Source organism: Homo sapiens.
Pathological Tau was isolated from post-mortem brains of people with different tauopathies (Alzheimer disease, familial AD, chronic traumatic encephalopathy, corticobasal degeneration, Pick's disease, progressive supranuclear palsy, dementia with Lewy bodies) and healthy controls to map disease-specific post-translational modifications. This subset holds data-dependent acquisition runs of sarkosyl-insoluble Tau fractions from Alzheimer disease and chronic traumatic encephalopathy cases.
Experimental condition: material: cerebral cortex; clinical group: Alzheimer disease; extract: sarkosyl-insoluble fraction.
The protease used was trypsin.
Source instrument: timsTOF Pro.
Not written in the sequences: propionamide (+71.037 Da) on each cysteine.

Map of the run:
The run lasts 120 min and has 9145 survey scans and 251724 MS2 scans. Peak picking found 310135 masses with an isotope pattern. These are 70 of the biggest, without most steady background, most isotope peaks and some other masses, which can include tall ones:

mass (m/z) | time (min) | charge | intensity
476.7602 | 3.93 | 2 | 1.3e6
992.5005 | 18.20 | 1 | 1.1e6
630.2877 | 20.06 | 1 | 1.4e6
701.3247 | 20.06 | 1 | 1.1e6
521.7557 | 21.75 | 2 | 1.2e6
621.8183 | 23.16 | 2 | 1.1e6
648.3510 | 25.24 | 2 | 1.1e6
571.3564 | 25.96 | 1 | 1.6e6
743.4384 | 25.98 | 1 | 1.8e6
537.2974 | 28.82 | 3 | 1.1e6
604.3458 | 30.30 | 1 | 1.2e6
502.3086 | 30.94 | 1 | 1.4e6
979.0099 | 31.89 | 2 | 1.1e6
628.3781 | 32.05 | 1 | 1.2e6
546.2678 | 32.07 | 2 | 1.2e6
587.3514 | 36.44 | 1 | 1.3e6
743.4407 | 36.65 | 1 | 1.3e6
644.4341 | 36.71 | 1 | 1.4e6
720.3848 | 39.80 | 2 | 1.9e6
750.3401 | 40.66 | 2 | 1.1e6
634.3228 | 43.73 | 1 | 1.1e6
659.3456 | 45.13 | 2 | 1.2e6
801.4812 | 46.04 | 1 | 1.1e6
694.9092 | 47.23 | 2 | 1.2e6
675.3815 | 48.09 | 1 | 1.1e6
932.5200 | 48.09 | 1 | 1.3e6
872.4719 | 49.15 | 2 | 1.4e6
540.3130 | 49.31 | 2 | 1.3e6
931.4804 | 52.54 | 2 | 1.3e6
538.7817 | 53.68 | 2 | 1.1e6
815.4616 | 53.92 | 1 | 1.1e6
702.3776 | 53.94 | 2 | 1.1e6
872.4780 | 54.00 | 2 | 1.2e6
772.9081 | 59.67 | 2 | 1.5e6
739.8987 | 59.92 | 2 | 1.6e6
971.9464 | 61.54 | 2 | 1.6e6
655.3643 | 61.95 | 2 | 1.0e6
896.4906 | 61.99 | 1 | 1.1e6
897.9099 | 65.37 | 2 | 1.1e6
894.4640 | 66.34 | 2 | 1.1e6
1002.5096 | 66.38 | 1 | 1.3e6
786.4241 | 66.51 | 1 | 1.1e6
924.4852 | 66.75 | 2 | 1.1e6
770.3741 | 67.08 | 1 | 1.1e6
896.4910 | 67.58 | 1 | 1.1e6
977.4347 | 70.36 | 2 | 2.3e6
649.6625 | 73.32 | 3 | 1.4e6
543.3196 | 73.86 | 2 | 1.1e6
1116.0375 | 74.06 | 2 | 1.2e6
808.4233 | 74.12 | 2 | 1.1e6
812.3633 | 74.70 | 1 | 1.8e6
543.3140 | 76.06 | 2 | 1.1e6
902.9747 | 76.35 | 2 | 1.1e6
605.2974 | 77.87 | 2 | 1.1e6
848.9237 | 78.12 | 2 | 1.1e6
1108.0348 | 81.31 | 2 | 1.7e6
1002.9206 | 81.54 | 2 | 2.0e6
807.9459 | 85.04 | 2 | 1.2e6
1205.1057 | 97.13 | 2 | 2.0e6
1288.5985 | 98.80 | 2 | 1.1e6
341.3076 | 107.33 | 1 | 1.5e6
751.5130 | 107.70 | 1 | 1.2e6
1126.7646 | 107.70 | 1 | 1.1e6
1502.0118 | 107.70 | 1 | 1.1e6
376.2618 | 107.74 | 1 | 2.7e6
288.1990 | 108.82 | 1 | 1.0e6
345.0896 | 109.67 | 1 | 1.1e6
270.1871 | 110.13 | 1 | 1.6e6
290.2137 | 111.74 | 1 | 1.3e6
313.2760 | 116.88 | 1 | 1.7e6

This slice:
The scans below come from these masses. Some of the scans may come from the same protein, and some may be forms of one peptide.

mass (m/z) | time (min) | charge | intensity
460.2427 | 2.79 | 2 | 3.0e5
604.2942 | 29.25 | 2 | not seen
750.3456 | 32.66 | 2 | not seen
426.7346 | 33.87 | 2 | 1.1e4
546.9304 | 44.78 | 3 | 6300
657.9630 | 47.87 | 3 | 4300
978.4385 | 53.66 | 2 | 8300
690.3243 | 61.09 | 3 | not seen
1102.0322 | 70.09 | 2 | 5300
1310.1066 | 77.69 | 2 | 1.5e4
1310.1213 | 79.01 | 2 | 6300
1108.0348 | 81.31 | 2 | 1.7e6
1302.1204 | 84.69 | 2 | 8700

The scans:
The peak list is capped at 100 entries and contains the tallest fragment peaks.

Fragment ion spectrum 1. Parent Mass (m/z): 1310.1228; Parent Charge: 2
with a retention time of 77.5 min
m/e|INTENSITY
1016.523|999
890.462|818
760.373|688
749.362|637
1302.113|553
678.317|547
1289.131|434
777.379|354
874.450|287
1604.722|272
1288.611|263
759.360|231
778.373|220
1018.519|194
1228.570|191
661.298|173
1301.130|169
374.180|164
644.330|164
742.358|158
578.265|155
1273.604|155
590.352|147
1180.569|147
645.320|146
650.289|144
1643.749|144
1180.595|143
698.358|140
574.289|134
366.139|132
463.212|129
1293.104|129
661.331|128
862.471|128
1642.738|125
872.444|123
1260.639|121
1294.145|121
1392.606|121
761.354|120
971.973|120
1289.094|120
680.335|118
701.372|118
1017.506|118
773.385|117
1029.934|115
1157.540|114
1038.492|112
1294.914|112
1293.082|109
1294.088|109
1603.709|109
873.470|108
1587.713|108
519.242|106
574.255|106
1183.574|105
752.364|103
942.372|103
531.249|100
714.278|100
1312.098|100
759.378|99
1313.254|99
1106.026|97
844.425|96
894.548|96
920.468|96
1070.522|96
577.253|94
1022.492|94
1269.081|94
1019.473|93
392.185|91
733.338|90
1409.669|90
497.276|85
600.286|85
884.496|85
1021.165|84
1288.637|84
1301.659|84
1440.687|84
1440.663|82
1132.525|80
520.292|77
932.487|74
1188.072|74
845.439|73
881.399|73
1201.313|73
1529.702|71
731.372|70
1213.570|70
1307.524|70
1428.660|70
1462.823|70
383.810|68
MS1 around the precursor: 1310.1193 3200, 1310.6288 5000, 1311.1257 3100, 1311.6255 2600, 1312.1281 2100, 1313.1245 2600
Suggested sequence: DLYANTVLSGGTTM(ox)YPGIADR(cit)MQK, about even, 45%; DLYANTVLSGGTTM(ox)YPGIADRMQ(deam)K, less likely, 20%
Localization is not certain.
Peak labels (best match): 1016.523 y9; 890.462 b8; 749.362 y6; 678.317 b6; 777.379 b7; 759.360 b7-H2O; 1228.570 b23-NH3²⁺; 661.298 y5-NH3; 1301.130 precursor-H2O²⁺; 1643.749 y15 13C; 463.212 b4; 862.471 a8; 1642.738 y15; 872.444 b8-H2O; 1017.506 b10-NH3; 1603.709 b15; 1106.026 y21-NH3²⁺; 844.425 y7-H2O; 1070.522 y20-NH3²⁺; 577.253 b5; 392.185 b3; 1409.669 y12-H2O; 1440.663 b14

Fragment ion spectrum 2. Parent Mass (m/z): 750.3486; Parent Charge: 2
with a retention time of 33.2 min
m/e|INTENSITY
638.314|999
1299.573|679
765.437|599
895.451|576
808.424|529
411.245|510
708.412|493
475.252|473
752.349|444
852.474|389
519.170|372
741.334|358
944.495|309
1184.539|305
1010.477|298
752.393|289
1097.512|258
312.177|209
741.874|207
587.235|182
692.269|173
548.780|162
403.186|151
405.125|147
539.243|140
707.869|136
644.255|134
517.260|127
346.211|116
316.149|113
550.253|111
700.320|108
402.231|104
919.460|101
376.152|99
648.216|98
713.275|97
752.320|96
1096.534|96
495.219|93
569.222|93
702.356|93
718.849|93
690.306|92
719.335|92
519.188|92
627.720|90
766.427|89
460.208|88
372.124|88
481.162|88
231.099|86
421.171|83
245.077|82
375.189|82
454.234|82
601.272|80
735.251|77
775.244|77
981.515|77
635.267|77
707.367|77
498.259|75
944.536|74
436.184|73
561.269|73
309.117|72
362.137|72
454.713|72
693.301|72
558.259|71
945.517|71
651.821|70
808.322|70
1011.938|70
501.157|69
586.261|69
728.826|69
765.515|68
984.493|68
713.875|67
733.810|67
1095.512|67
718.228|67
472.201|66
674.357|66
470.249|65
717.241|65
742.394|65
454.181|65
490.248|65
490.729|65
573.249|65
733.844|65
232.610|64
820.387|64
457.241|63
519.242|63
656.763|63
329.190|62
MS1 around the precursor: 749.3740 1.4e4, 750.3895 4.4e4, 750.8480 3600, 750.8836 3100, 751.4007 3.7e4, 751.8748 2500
Suggested sequence: SIDSSDSGIYEQAK, highly likely, 90%
Peak labels: 638.314 y5; 1299.573 y12; 895.451 y8; 808.424 y7; 475.252 y4; 741.334 precursor-H2O²⁺; 1184.539 y11; 1010.477 y9; 1097.512 y10; 587.235 b6-H2O; 692.269 b7; 403.186 b4; 405.125 internal DSSD; 346.211 y3; 316.149 b3; 421.171 internal YEQ; 375.189 a4; 472.201 b5-H2O; 457.241 y4-H2O

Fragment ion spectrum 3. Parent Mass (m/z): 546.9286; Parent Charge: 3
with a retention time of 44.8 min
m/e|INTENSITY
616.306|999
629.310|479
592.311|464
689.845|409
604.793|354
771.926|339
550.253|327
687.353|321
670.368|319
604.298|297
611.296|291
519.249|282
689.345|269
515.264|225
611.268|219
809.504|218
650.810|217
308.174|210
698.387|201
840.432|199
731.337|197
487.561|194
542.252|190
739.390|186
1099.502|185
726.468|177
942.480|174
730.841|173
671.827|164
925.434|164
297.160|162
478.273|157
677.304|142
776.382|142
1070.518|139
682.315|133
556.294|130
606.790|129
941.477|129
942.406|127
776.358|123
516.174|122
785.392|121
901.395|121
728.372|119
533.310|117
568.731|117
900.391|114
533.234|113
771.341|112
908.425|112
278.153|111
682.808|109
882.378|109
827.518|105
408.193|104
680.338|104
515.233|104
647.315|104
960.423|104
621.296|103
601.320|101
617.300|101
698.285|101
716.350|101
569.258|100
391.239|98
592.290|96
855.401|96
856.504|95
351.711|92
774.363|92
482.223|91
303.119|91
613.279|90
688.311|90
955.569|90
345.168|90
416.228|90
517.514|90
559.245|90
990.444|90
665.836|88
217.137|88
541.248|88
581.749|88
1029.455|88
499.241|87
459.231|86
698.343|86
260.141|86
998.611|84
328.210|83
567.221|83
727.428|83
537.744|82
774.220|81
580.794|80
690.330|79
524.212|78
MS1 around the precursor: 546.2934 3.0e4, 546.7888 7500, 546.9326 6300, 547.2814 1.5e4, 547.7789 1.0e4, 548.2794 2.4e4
Suggested sequence: SCGIHETTFNSIMK, almost certain, 99%
Peak labels: 592.311 y5; 689.845 y12²⁺ 13C; 604.298 y10²⁺; 689.345 y12²⁺; 840.432 y7; 739.390 y6; 478.273 y4; 1070.518 y9; 941.477 y8; 776.358 y13²⁺; 901.395 b8 13C; 900.391 b8; 278.153 y2; 882.378 b8-H2O; 680.338 y12-H2O²⁺; 515.233 b9-H2O²⁺; 698.285 b6; 569.258 b5; 391.239 y3; 541.248 precursor-NH3³⁺; 1029.455 b9-H2O; 260.141 y2-H2O

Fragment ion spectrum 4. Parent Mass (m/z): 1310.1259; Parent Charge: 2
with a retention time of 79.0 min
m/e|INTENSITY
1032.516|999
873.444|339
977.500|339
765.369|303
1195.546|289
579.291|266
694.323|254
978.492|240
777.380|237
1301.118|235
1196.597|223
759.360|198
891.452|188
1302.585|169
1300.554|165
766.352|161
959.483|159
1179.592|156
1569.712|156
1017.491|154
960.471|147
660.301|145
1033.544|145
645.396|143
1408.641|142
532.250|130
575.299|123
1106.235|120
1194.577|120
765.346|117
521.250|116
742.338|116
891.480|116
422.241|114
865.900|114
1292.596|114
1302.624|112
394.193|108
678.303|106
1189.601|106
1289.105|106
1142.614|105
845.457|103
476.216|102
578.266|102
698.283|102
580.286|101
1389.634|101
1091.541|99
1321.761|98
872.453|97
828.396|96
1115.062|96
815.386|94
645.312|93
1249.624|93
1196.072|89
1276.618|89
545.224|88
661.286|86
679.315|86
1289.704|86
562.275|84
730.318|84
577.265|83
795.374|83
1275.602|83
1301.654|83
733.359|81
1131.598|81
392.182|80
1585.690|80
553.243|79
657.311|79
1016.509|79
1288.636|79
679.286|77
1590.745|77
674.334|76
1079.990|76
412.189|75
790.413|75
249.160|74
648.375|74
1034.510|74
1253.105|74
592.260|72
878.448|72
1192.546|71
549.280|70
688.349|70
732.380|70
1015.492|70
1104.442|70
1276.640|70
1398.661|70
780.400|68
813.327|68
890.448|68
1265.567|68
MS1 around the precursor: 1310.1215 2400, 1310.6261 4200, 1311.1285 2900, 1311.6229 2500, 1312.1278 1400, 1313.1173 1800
Suggested sequence: DLYANTVLSGGTTMYPGIADR(cit)M(ox)QK, about even, 55%; DLYANTVLSGGTTMYPGIADRM(ox)Q(deam)K, about even, 40%
Localization is not certain.
Peak labels (best match): 1032.516 y9; 873.444 b8-NH3; 977.500 b9; 579.291 y4; 694.323 y5; 777.380 b7; 1301.118 precursor-H2O²⁺; 759.360 b7-H2O; 959.483 b9-H2O; 1569.712 b15-H2O; 1017.491 b10-NH3; 960.471 b9-NH3; 660.301 b6-H2O; 765.346 y6; 678.303 b6; 1091.541 b11; 872.453 b8-H2O; 1196.072 y22²⁺; 1276.618 b13-NH3; 661.286 b6-NH3; 562.275 y4-NH3; 577.265 b5; 1275.602 b13-H2O; 392.182 b3; 1016.509 b10-H2O; 1034.510 b10; 878.448 y7; 1015.492 y9-NH3; 890.448 b8

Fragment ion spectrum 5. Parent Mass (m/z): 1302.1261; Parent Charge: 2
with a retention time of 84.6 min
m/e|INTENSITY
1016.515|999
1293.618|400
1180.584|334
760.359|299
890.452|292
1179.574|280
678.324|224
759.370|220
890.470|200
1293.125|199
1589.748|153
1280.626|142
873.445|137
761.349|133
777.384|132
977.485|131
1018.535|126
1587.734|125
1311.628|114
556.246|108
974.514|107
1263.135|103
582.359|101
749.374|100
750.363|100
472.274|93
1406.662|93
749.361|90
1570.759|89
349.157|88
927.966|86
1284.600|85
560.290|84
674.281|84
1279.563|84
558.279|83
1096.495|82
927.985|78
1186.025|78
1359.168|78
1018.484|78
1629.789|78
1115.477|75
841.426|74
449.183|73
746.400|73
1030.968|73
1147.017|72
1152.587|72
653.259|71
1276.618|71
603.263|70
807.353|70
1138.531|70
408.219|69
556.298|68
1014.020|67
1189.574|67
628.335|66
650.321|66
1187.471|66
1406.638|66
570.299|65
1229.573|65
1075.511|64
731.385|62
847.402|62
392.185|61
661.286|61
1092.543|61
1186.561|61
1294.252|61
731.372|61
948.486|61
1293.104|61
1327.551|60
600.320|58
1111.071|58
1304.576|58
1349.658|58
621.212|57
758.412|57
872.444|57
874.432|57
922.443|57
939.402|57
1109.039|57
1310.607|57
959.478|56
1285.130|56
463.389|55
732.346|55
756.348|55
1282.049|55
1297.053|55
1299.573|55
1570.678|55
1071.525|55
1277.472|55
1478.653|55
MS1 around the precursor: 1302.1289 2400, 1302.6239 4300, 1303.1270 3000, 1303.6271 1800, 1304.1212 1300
Suggested sequence: DLYANTVLSGGTTMYPGIADR(cit)MQK, about even, 50%; DLYANTVLSGGTTMYPGIADRMQ(deam)K, less likely, 25%
Localization is not certain.
Peak labels (best match): 1016.515 y9; 1293.618 b13; 1180.584 y10 13C; 760.359 b7-NH3; 1179.574 y10; 678.324 y5; 759.370 b7-H2O; 890.470 b8; 1293.125 precursor-H2O²⁺; 873.445 b8-NH3; 777.384 b7; 977.485 b9; 1587.734 b15; 1406.662 b14-H2O; 749.361 y6; 449.183 internal MYPG; 1276.618 b13-NH3; 1014.020 y19²⁺; 392.185 b3; 661.286 b6-NH3; 872.444 b8-H2O; 1310.607 y11; 959.478 b9-H2O; 732.346 y6-NH3; 1570.678 b15-NH3

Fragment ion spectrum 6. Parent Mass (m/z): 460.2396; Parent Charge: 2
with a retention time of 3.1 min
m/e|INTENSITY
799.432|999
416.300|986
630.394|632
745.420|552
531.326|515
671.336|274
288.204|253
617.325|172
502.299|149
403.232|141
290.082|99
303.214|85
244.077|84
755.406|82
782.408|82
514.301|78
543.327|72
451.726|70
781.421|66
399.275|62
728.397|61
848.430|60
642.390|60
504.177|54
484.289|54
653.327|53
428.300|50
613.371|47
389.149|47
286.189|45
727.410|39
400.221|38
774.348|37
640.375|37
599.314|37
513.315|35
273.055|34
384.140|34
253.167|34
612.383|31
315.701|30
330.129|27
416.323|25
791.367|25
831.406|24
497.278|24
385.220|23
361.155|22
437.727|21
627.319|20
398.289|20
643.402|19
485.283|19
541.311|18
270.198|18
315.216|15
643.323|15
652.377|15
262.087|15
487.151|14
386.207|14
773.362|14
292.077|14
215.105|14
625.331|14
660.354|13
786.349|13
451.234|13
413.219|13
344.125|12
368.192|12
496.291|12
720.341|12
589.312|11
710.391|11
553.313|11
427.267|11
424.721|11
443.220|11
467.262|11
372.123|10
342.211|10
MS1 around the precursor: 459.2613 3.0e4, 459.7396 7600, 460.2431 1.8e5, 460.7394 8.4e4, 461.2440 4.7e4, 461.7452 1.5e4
Suggested sequence: CDVDIRK, almost certain, 99%
Peak labels: 416.300 y3; 630.394 y5; 745.420 y6; 531.326 y4; 290.082 b2; 303.214 y2; 514.301 y4-NH3; 451.726 precursor-NH3²⁺; 399.275 y3-NH3; 728.397 y6-NH3; 504.177 b4; 484.289 internal VDIR; 613.371 y5-NH3; 389.149 b3; 286.189 y2-NH3; 727.410 y6-H2O; 513.315 y4-H2O; 612.383 y5-H2O; 315.701 y5²⁺; 330.129 internal DVD; 385.220 internal DIR; 361.155 a3; 398.289 y3-H2O; 262.087 a2; 773.362 b6; 215.105 internal DV; 451.234 precursor-H2O²⁺

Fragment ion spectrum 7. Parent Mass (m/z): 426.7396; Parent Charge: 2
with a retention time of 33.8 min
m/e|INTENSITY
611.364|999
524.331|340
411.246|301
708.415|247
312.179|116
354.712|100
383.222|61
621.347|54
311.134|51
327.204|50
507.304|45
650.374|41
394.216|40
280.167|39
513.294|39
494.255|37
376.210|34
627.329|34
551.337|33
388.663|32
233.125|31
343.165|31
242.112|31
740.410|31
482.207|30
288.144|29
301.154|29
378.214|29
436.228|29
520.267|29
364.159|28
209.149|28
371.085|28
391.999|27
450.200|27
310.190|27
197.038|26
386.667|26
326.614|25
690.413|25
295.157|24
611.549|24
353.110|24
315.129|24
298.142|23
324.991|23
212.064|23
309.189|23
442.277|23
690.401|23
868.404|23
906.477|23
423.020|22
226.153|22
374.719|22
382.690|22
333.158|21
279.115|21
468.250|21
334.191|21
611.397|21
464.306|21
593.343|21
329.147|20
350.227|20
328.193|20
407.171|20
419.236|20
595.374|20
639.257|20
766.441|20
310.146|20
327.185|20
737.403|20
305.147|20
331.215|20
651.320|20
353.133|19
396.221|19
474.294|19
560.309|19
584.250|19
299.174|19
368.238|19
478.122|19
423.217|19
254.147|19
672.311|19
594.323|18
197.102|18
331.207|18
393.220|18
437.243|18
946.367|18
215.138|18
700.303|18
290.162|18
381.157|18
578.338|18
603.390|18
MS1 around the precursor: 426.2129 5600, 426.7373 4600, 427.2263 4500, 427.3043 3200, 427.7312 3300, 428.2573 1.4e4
Suggested sequence: SGPSIVHR, almost certain, 99%
Peak labels: 611.364 y5; 524.331 y4; 411.246 y3; 708.415 y6; 312.179 y2; 354.712 y6²⁺; 383.222 y7²⁺; 311.134 b4-H2O; 507.304 y4-NH3; 394.216 y3-NH3; 242.112 b3; 690.401 y6-H2O; 329.147 b4

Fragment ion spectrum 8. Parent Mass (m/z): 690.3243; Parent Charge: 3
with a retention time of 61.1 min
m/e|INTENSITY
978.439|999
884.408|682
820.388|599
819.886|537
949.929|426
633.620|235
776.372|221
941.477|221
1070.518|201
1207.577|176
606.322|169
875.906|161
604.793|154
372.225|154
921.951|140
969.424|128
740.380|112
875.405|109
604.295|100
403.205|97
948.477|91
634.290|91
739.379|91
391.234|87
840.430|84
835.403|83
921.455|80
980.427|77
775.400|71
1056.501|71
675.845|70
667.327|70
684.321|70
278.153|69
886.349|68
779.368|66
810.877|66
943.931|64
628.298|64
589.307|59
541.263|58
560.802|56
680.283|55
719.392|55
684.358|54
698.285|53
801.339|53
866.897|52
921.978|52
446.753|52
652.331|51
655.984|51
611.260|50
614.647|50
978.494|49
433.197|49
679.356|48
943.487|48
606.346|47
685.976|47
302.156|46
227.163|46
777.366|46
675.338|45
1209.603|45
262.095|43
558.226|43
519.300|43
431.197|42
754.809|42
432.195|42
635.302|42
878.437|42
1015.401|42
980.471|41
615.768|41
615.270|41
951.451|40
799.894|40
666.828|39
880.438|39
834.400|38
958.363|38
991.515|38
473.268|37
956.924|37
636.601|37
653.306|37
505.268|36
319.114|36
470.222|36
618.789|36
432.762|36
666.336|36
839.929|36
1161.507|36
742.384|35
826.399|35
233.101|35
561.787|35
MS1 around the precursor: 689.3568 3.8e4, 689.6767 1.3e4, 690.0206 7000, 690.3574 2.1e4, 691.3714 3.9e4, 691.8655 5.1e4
Compared with scan 3, this peptide measures about 430.19 Da heavier. Recurring here: that scan's y2, y3, y6, y7, y8, y9, y10²⁺ and y13²⁺.
Suggested sequence: LGMESCGIHETTFNSIMK, almost certain, 99%
Peak labels: 978.439 y17²⁺; 884.408 y15²⁺; 820.388 y14²⁺ 13C; 819.886 y14²⁺; 949.929 y16²⁺; 633.620 y16³⁺; 776.372 y13²⁺; 941.477 y8; 1070.518 y9; 1207.577 y10; 875.906 y15-H2O²⁺ 13C; 969.424 y17-H2O²⁺; 875.405 y15-H2O²⁺; 604.295 y10²⁺; 403.205 a4; 739.379 y6; 391.234 y3; 840.430 y7; 684.321 precursor-H2O³⁺; 278.153 y2; 810.877 y14-H2O²⁺; 302.156 b3; 431.197 b4; 432.195 internal SCGI; 615.768 b11²⁺ 13C; 615.270 b11²⁺

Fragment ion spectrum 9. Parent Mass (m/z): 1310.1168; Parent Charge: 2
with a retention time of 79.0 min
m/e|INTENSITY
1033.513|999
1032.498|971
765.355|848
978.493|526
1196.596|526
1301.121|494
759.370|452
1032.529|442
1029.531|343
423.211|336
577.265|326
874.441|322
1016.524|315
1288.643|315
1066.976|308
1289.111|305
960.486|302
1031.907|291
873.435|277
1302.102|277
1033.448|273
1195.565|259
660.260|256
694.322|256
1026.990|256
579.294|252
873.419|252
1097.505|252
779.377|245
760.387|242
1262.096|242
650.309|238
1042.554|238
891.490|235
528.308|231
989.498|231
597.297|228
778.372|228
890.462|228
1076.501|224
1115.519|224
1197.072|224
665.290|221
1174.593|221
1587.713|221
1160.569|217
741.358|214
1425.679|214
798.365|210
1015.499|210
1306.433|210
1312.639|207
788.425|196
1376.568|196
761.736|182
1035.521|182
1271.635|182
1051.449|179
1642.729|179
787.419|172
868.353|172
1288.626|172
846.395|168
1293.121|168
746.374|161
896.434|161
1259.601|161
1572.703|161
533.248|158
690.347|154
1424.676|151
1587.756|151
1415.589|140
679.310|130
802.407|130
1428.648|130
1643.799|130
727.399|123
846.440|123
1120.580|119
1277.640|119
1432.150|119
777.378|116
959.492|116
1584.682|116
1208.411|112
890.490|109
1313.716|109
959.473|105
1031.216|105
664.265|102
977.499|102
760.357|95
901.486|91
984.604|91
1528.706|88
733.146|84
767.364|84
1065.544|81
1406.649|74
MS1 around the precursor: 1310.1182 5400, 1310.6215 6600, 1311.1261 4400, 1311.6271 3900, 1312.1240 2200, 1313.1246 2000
Suggested sequence: DLYANTVLSGGTTMYPGIADR(cit)M(ox)QK, less likely, 30%; DLYANTVLSGGTTMYPGIADRM(ox)Q(deam)K, less likely, 5%
Localization is not certain.
Peak labels (best match): 765.355 y6; 1301.121 precursor-H2O²⁺; 759.370 b7-H2O; 1032.529 y9; 577.265 b5; 1016.524 b10-H2O; 960.486 b9-NH3; 873.435 b8-NH3; 1195.565 y10; 694.322 y5; 579.294 y4; 890.462 b8; 1174.593 b12-H2O; 1425.679 b14 13C; 1015.499 y9-NH3; 1424.676 b14; 1587.756 b15; 777.378 b7; 959.492 b9-H2O; 977.499 b9; 760.357 b7-NH3; 1528.706 y13; 1406.649 b14-H2O

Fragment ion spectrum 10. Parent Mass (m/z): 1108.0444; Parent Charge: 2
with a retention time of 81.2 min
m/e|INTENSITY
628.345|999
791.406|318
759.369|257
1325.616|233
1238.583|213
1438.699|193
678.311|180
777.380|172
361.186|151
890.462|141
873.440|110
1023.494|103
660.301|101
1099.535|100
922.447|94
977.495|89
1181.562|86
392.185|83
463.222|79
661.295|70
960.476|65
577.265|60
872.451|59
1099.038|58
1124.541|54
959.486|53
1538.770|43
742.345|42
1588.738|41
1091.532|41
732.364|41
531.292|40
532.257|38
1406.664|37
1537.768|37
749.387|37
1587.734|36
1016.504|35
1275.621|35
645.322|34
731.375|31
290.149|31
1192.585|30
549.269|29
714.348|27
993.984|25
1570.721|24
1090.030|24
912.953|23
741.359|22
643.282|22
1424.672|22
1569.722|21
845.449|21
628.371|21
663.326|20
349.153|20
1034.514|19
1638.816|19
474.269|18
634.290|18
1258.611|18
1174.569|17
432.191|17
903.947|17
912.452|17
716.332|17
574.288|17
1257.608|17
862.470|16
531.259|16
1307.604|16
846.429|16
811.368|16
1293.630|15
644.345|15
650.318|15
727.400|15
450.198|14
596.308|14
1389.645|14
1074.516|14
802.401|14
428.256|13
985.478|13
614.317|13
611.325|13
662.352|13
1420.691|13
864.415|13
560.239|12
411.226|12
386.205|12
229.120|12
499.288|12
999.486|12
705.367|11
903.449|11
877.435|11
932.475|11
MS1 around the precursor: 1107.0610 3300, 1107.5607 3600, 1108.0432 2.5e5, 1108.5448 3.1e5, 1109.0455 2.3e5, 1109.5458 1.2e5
Suggested sequence: DLYANTVLSGGTTMYPGIADR, almost certain, 99%
Peak labels: 628.345 y6; 791.406 y7; 759.369 b7-H2O; 1325.616 y13; 1238.583 y12; 1438.699 y14; 678.311 b6; 777.380 b7; 361.186 y3; 890.462 b8; 873.440 b8-NH3; 1023.494 y9; 660.301 b6-H2O; 1099.535 precursor-NH3²⁺; 922.447 y8; 977.495 b9; 1181.562 y11; 392.185 b3; 463.222 b4; 960.476 b9-NH3; 577.265 b5; 872.451 b8-H2O; 1099.038 precursor-H2O²⁺; 1124.541 y10; 959.486 b9-H2O; 1538.770 y15 13C; 1588.738 b15 13C; 1091.532 b11; 531.292 y5; 1406.664 b14-H2O; 1537.768 y15; 749.387 a7; 1587.734 b15; 1016.504 b10-H2O; 1275.621 b13-H2O; 290.149 y2; 1192.585 b12; 549.269 a5; 993.984 y19²⁺; 1570.721 b15-NH3; 912.953 y18²⁺ 13C; 1424.672 b14; 1569.722 b15-H2O; 349.153 internal YAN; 1034.514 b10; 1638.816 y16; 474.269 y4; 1174.569 b12-H2O; 903.947 y18-NH3²⁺; 912.452 y18²⁺; 862.470 a8; 1307.604 y13-H2O; 1293.630 b13; 650.318 a6; 450.198 internal YANT; 1074.516 b11-NH3; 985.478 y19-NH3²⁺; 1420.691 y14-H2O; 560.239 b5-NH3; 386.205 internal ANTV; 229.120 b2; 903.449 y18-H2O²⁺

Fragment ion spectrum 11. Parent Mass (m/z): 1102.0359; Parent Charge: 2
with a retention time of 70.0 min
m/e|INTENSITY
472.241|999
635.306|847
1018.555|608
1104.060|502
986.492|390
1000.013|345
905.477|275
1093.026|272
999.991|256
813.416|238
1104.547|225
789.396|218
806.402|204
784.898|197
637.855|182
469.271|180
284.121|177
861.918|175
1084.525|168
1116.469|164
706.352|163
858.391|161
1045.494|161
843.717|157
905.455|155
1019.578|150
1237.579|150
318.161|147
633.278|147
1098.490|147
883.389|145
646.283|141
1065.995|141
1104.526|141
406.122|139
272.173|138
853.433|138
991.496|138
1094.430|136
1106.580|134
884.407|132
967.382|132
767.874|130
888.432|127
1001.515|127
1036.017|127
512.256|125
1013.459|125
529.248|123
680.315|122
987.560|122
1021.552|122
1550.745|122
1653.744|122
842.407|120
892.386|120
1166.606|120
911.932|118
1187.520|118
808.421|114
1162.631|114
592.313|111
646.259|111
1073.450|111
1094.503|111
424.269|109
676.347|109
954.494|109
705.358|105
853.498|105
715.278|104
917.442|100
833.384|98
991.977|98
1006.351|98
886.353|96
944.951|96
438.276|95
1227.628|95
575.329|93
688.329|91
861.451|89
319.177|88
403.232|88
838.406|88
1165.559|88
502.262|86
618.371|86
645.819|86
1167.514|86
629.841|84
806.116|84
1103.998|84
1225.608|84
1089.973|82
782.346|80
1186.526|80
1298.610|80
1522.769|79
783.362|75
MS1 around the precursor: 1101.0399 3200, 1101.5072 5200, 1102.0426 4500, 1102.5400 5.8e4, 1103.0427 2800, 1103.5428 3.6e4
Suggested sequence: KDLYANTVLSGGTTM(ox)YPGIAD, almost certain, 99%
Peak labels: 472.241 y5; 635.306 y6; 1018.555 b9; 905.477 b8; 1093.026 precursor-H2O²⁺; 999.991 b19²⁺; 806.402 b7; 784.898 b15²⁺; 318.161 y3; 1098.490 y11; 883.389 y8; 991.496 b19-NH3²⁺; 888.432 b8-NH3; 1001.515 b9-NH3; 1550.745 b15-H2O; 1162.631 b11; 705.358 b6; 688.329 b6-NH3; 502.262 b4-H2O; 1167.514 y12-H2O; 782.346 y7; 1298.610 y13

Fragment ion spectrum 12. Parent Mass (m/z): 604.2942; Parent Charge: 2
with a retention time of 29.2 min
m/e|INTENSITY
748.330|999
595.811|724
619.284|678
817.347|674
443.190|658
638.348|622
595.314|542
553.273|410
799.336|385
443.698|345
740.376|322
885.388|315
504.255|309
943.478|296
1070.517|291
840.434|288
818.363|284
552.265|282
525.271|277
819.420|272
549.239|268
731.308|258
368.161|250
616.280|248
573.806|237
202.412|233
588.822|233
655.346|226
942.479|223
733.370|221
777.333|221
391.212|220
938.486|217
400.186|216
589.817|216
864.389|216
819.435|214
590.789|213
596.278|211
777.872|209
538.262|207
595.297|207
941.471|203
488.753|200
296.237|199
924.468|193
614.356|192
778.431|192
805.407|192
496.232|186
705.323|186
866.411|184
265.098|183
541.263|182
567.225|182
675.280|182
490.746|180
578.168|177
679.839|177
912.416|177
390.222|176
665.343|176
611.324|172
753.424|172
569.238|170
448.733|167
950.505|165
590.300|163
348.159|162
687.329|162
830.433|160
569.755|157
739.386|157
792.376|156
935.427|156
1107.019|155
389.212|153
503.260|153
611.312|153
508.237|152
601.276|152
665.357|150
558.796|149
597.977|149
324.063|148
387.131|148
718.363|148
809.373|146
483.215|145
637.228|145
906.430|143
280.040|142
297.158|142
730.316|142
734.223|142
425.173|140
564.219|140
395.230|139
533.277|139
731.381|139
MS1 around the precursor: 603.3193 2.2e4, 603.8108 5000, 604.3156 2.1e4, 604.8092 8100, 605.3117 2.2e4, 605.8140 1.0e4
Compared with scan 3, the neutral mass is about 431.19 Da lighter. The peaks in common include that scan's y6, y7, y8 and y9.
Suggested sequence: HETTFNSIMK, highly likely, 90%
Peak labels: 817.347 b7; 799.336 b7-H2O; 1070.517 y9; 840.434 y7; 368.161 b3; 616.280 b5; 942.479 y8 13C; 595.297 precursor-H2O²⁺; 941.471 y8; 912.416 b8-H2O; 739.386 y6; 730.316 b6

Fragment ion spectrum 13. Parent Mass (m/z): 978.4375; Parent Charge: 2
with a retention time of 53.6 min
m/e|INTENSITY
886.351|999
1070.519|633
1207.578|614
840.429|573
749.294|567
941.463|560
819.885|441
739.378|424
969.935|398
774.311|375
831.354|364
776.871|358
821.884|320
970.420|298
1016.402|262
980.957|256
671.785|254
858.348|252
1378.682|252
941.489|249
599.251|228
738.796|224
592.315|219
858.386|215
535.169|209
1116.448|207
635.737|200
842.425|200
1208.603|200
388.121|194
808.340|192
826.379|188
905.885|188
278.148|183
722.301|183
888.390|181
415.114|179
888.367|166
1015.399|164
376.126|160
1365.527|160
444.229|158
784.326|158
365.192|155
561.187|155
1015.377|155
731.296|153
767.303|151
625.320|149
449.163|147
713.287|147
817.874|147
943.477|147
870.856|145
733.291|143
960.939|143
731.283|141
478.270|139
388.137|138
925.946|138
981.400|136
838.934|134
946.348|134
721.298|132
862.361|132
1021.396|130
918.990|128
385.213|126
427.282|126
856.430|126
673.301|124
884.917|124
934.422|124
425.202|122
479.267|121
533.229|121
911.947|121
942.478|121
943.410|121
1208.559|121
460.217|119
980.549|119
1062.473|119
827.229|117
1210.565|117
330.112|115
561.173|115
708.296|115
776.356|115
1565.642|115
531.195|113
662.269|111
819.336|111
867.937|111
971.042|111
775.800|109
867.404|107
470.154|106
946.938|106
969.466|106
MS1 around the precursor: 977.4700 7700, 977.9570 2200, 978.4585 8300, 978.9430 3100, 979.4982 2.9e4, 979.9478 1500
Relative to scan 8, this peptide measures about 113.09 Da lighter. Recurring here: that scan's y2, y6, y7, y8, y9, y10, y13²⁺ and y14²⁺.
Suggested sequence: GMESCGIHETTFNSIMK, almost certain, 99%
Peak labels: 886.351 b8; 1070.519 y9; 1207.578 y10; 840.429 y7; 749.294 b7; 941.463 y8; 819.885 y14²⁺; 739.378 y6; 969.935 precursor-NH3²⁺; 774.311 b14-H2O²⁺; 831.354 b15-NH3²⁺; 592.315 y5; 1116.448 b10; 278.148 y2; 1015.399 b9; 731.296 b13-NH3²⁺; 731.283 b7-H2O; 478.270 y4; 721.298 a7; 561.173 b5-H2O; 776.356 y13²⁺; 1565.642 b14

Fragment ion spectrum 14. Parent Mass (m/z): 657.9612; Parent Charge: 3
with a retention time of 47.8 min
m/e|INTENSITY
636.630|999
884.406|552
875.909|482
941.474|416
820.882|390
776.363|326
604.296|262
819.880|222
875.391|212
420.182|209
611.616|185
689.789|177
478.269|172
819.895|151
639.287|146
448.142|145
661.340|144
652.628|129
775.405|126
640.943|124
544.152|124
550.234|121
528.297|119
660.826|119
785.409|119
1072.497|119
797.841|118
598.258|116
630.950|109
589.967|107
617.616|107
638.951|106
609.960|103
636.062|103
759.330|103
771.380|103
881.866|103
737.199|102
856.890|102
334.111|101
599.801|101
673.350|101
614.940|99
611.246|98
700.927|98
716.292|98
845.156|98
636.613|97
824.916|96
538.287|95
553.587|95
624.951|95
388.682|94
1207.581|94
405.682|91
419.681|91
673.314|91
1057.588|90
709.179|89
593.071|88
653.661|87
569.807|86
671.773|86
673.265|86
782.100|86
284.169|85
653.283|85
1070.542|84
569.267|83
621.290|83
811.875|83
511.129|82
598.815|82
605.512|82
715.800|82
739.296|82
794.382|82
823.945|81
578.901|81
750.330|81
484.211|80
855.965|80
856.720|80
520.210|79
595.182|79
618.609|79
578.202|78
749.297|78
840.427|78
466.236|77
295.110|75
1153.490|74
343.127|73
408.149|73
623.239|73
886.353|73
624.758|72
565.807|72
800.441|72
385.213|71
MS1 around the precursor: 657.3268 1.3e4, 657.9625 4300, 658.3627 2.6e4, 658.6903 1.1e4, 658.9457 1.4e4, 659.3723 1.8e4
Relative to scan 13, this peptide measures about 16.00 Da heavier. Recurring here: scan 13's y4, y7, y8, y10, y13²⁺ and y14²⁺.
Suggested sequence: GM(ox)ESCGIHETTFNSIMK, almost certain, 99%
Peak labels: 884.406 y15²⁺; 941.474 y8; 776.363 y13²⁺; 604.296 y10²⁺; 819.880 y14²⁺; 875.391 y15-H2O²⁺; 478.269 y4; 639.287 y16³⁺ 13C; 660.826 y11²⁺; 638.951 y16³⁺; 334.111 b3; 1207.581 y10; 739.296 b13-NH3²⁺; 595.182 b5; 840.427 y7

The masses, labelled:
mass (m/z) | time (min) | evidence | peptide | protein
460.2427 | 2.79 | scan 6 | CDVDIRK | ACTG1 (or a close relative)
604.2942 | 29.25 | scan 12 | HETTFNSIMK | ACTG1 (or a close relative)
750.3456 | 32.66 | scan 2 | SIDSSDSGIYEQAK | -
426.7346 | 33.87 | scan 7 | SGPSIVHR | ACTG1 (or a close relative)
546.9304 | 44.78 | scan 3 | SCGIHETTFNSIMK | ACTG1 (or a close relative)
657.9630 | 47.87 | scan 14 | GM(ox)ESCGIHETTFNSIMK | ACTG1 (or a close relative)
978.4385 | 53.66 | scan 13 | GMESCGIHETTFNSIMK | ACTG1 (or a close relative)
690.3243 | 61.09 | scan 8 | LGMESCGIHETTFNSIMK | ACTG1 (or a close relative)
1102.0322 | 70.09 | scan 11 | KDLYANTVLSGGTTM(ox)YPGIAD | ACTG1 (or a close relative)
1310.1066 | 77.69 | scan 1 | DLYANTVLSGGTTM(ox)YPGIADR(cit)MQK (only a guess) | ACTG1 (or a close relative), if the peptide is right
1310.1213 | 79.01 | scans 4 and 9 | DLYANTVLSGGTTMYPGIADR(cit)M(ox)QK (site uncertain) | ACTG1 (or a close relative)
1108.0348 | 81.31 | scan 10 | DLYANTVLSGGTTMYPGIADR | ACTG1 (or a close relative)
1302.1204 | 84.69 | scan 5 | DLYANTVLSGGTTMYPGIADR(cit)MQK (uncertain) | ACTG1 (or a close relative), if the peptide is right

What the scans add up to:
- Scans 3, 4, 6, 7, 8, 10, 11, 12, 13 and 14: 9 peptides of Actin, cytoplasmic 2 (ACTG1, P63261). These scans cover residues 267-315 and 365-372 of its 375 residues. Each could also come from a close relative. Scans 1, 5 and 9 may belong here too.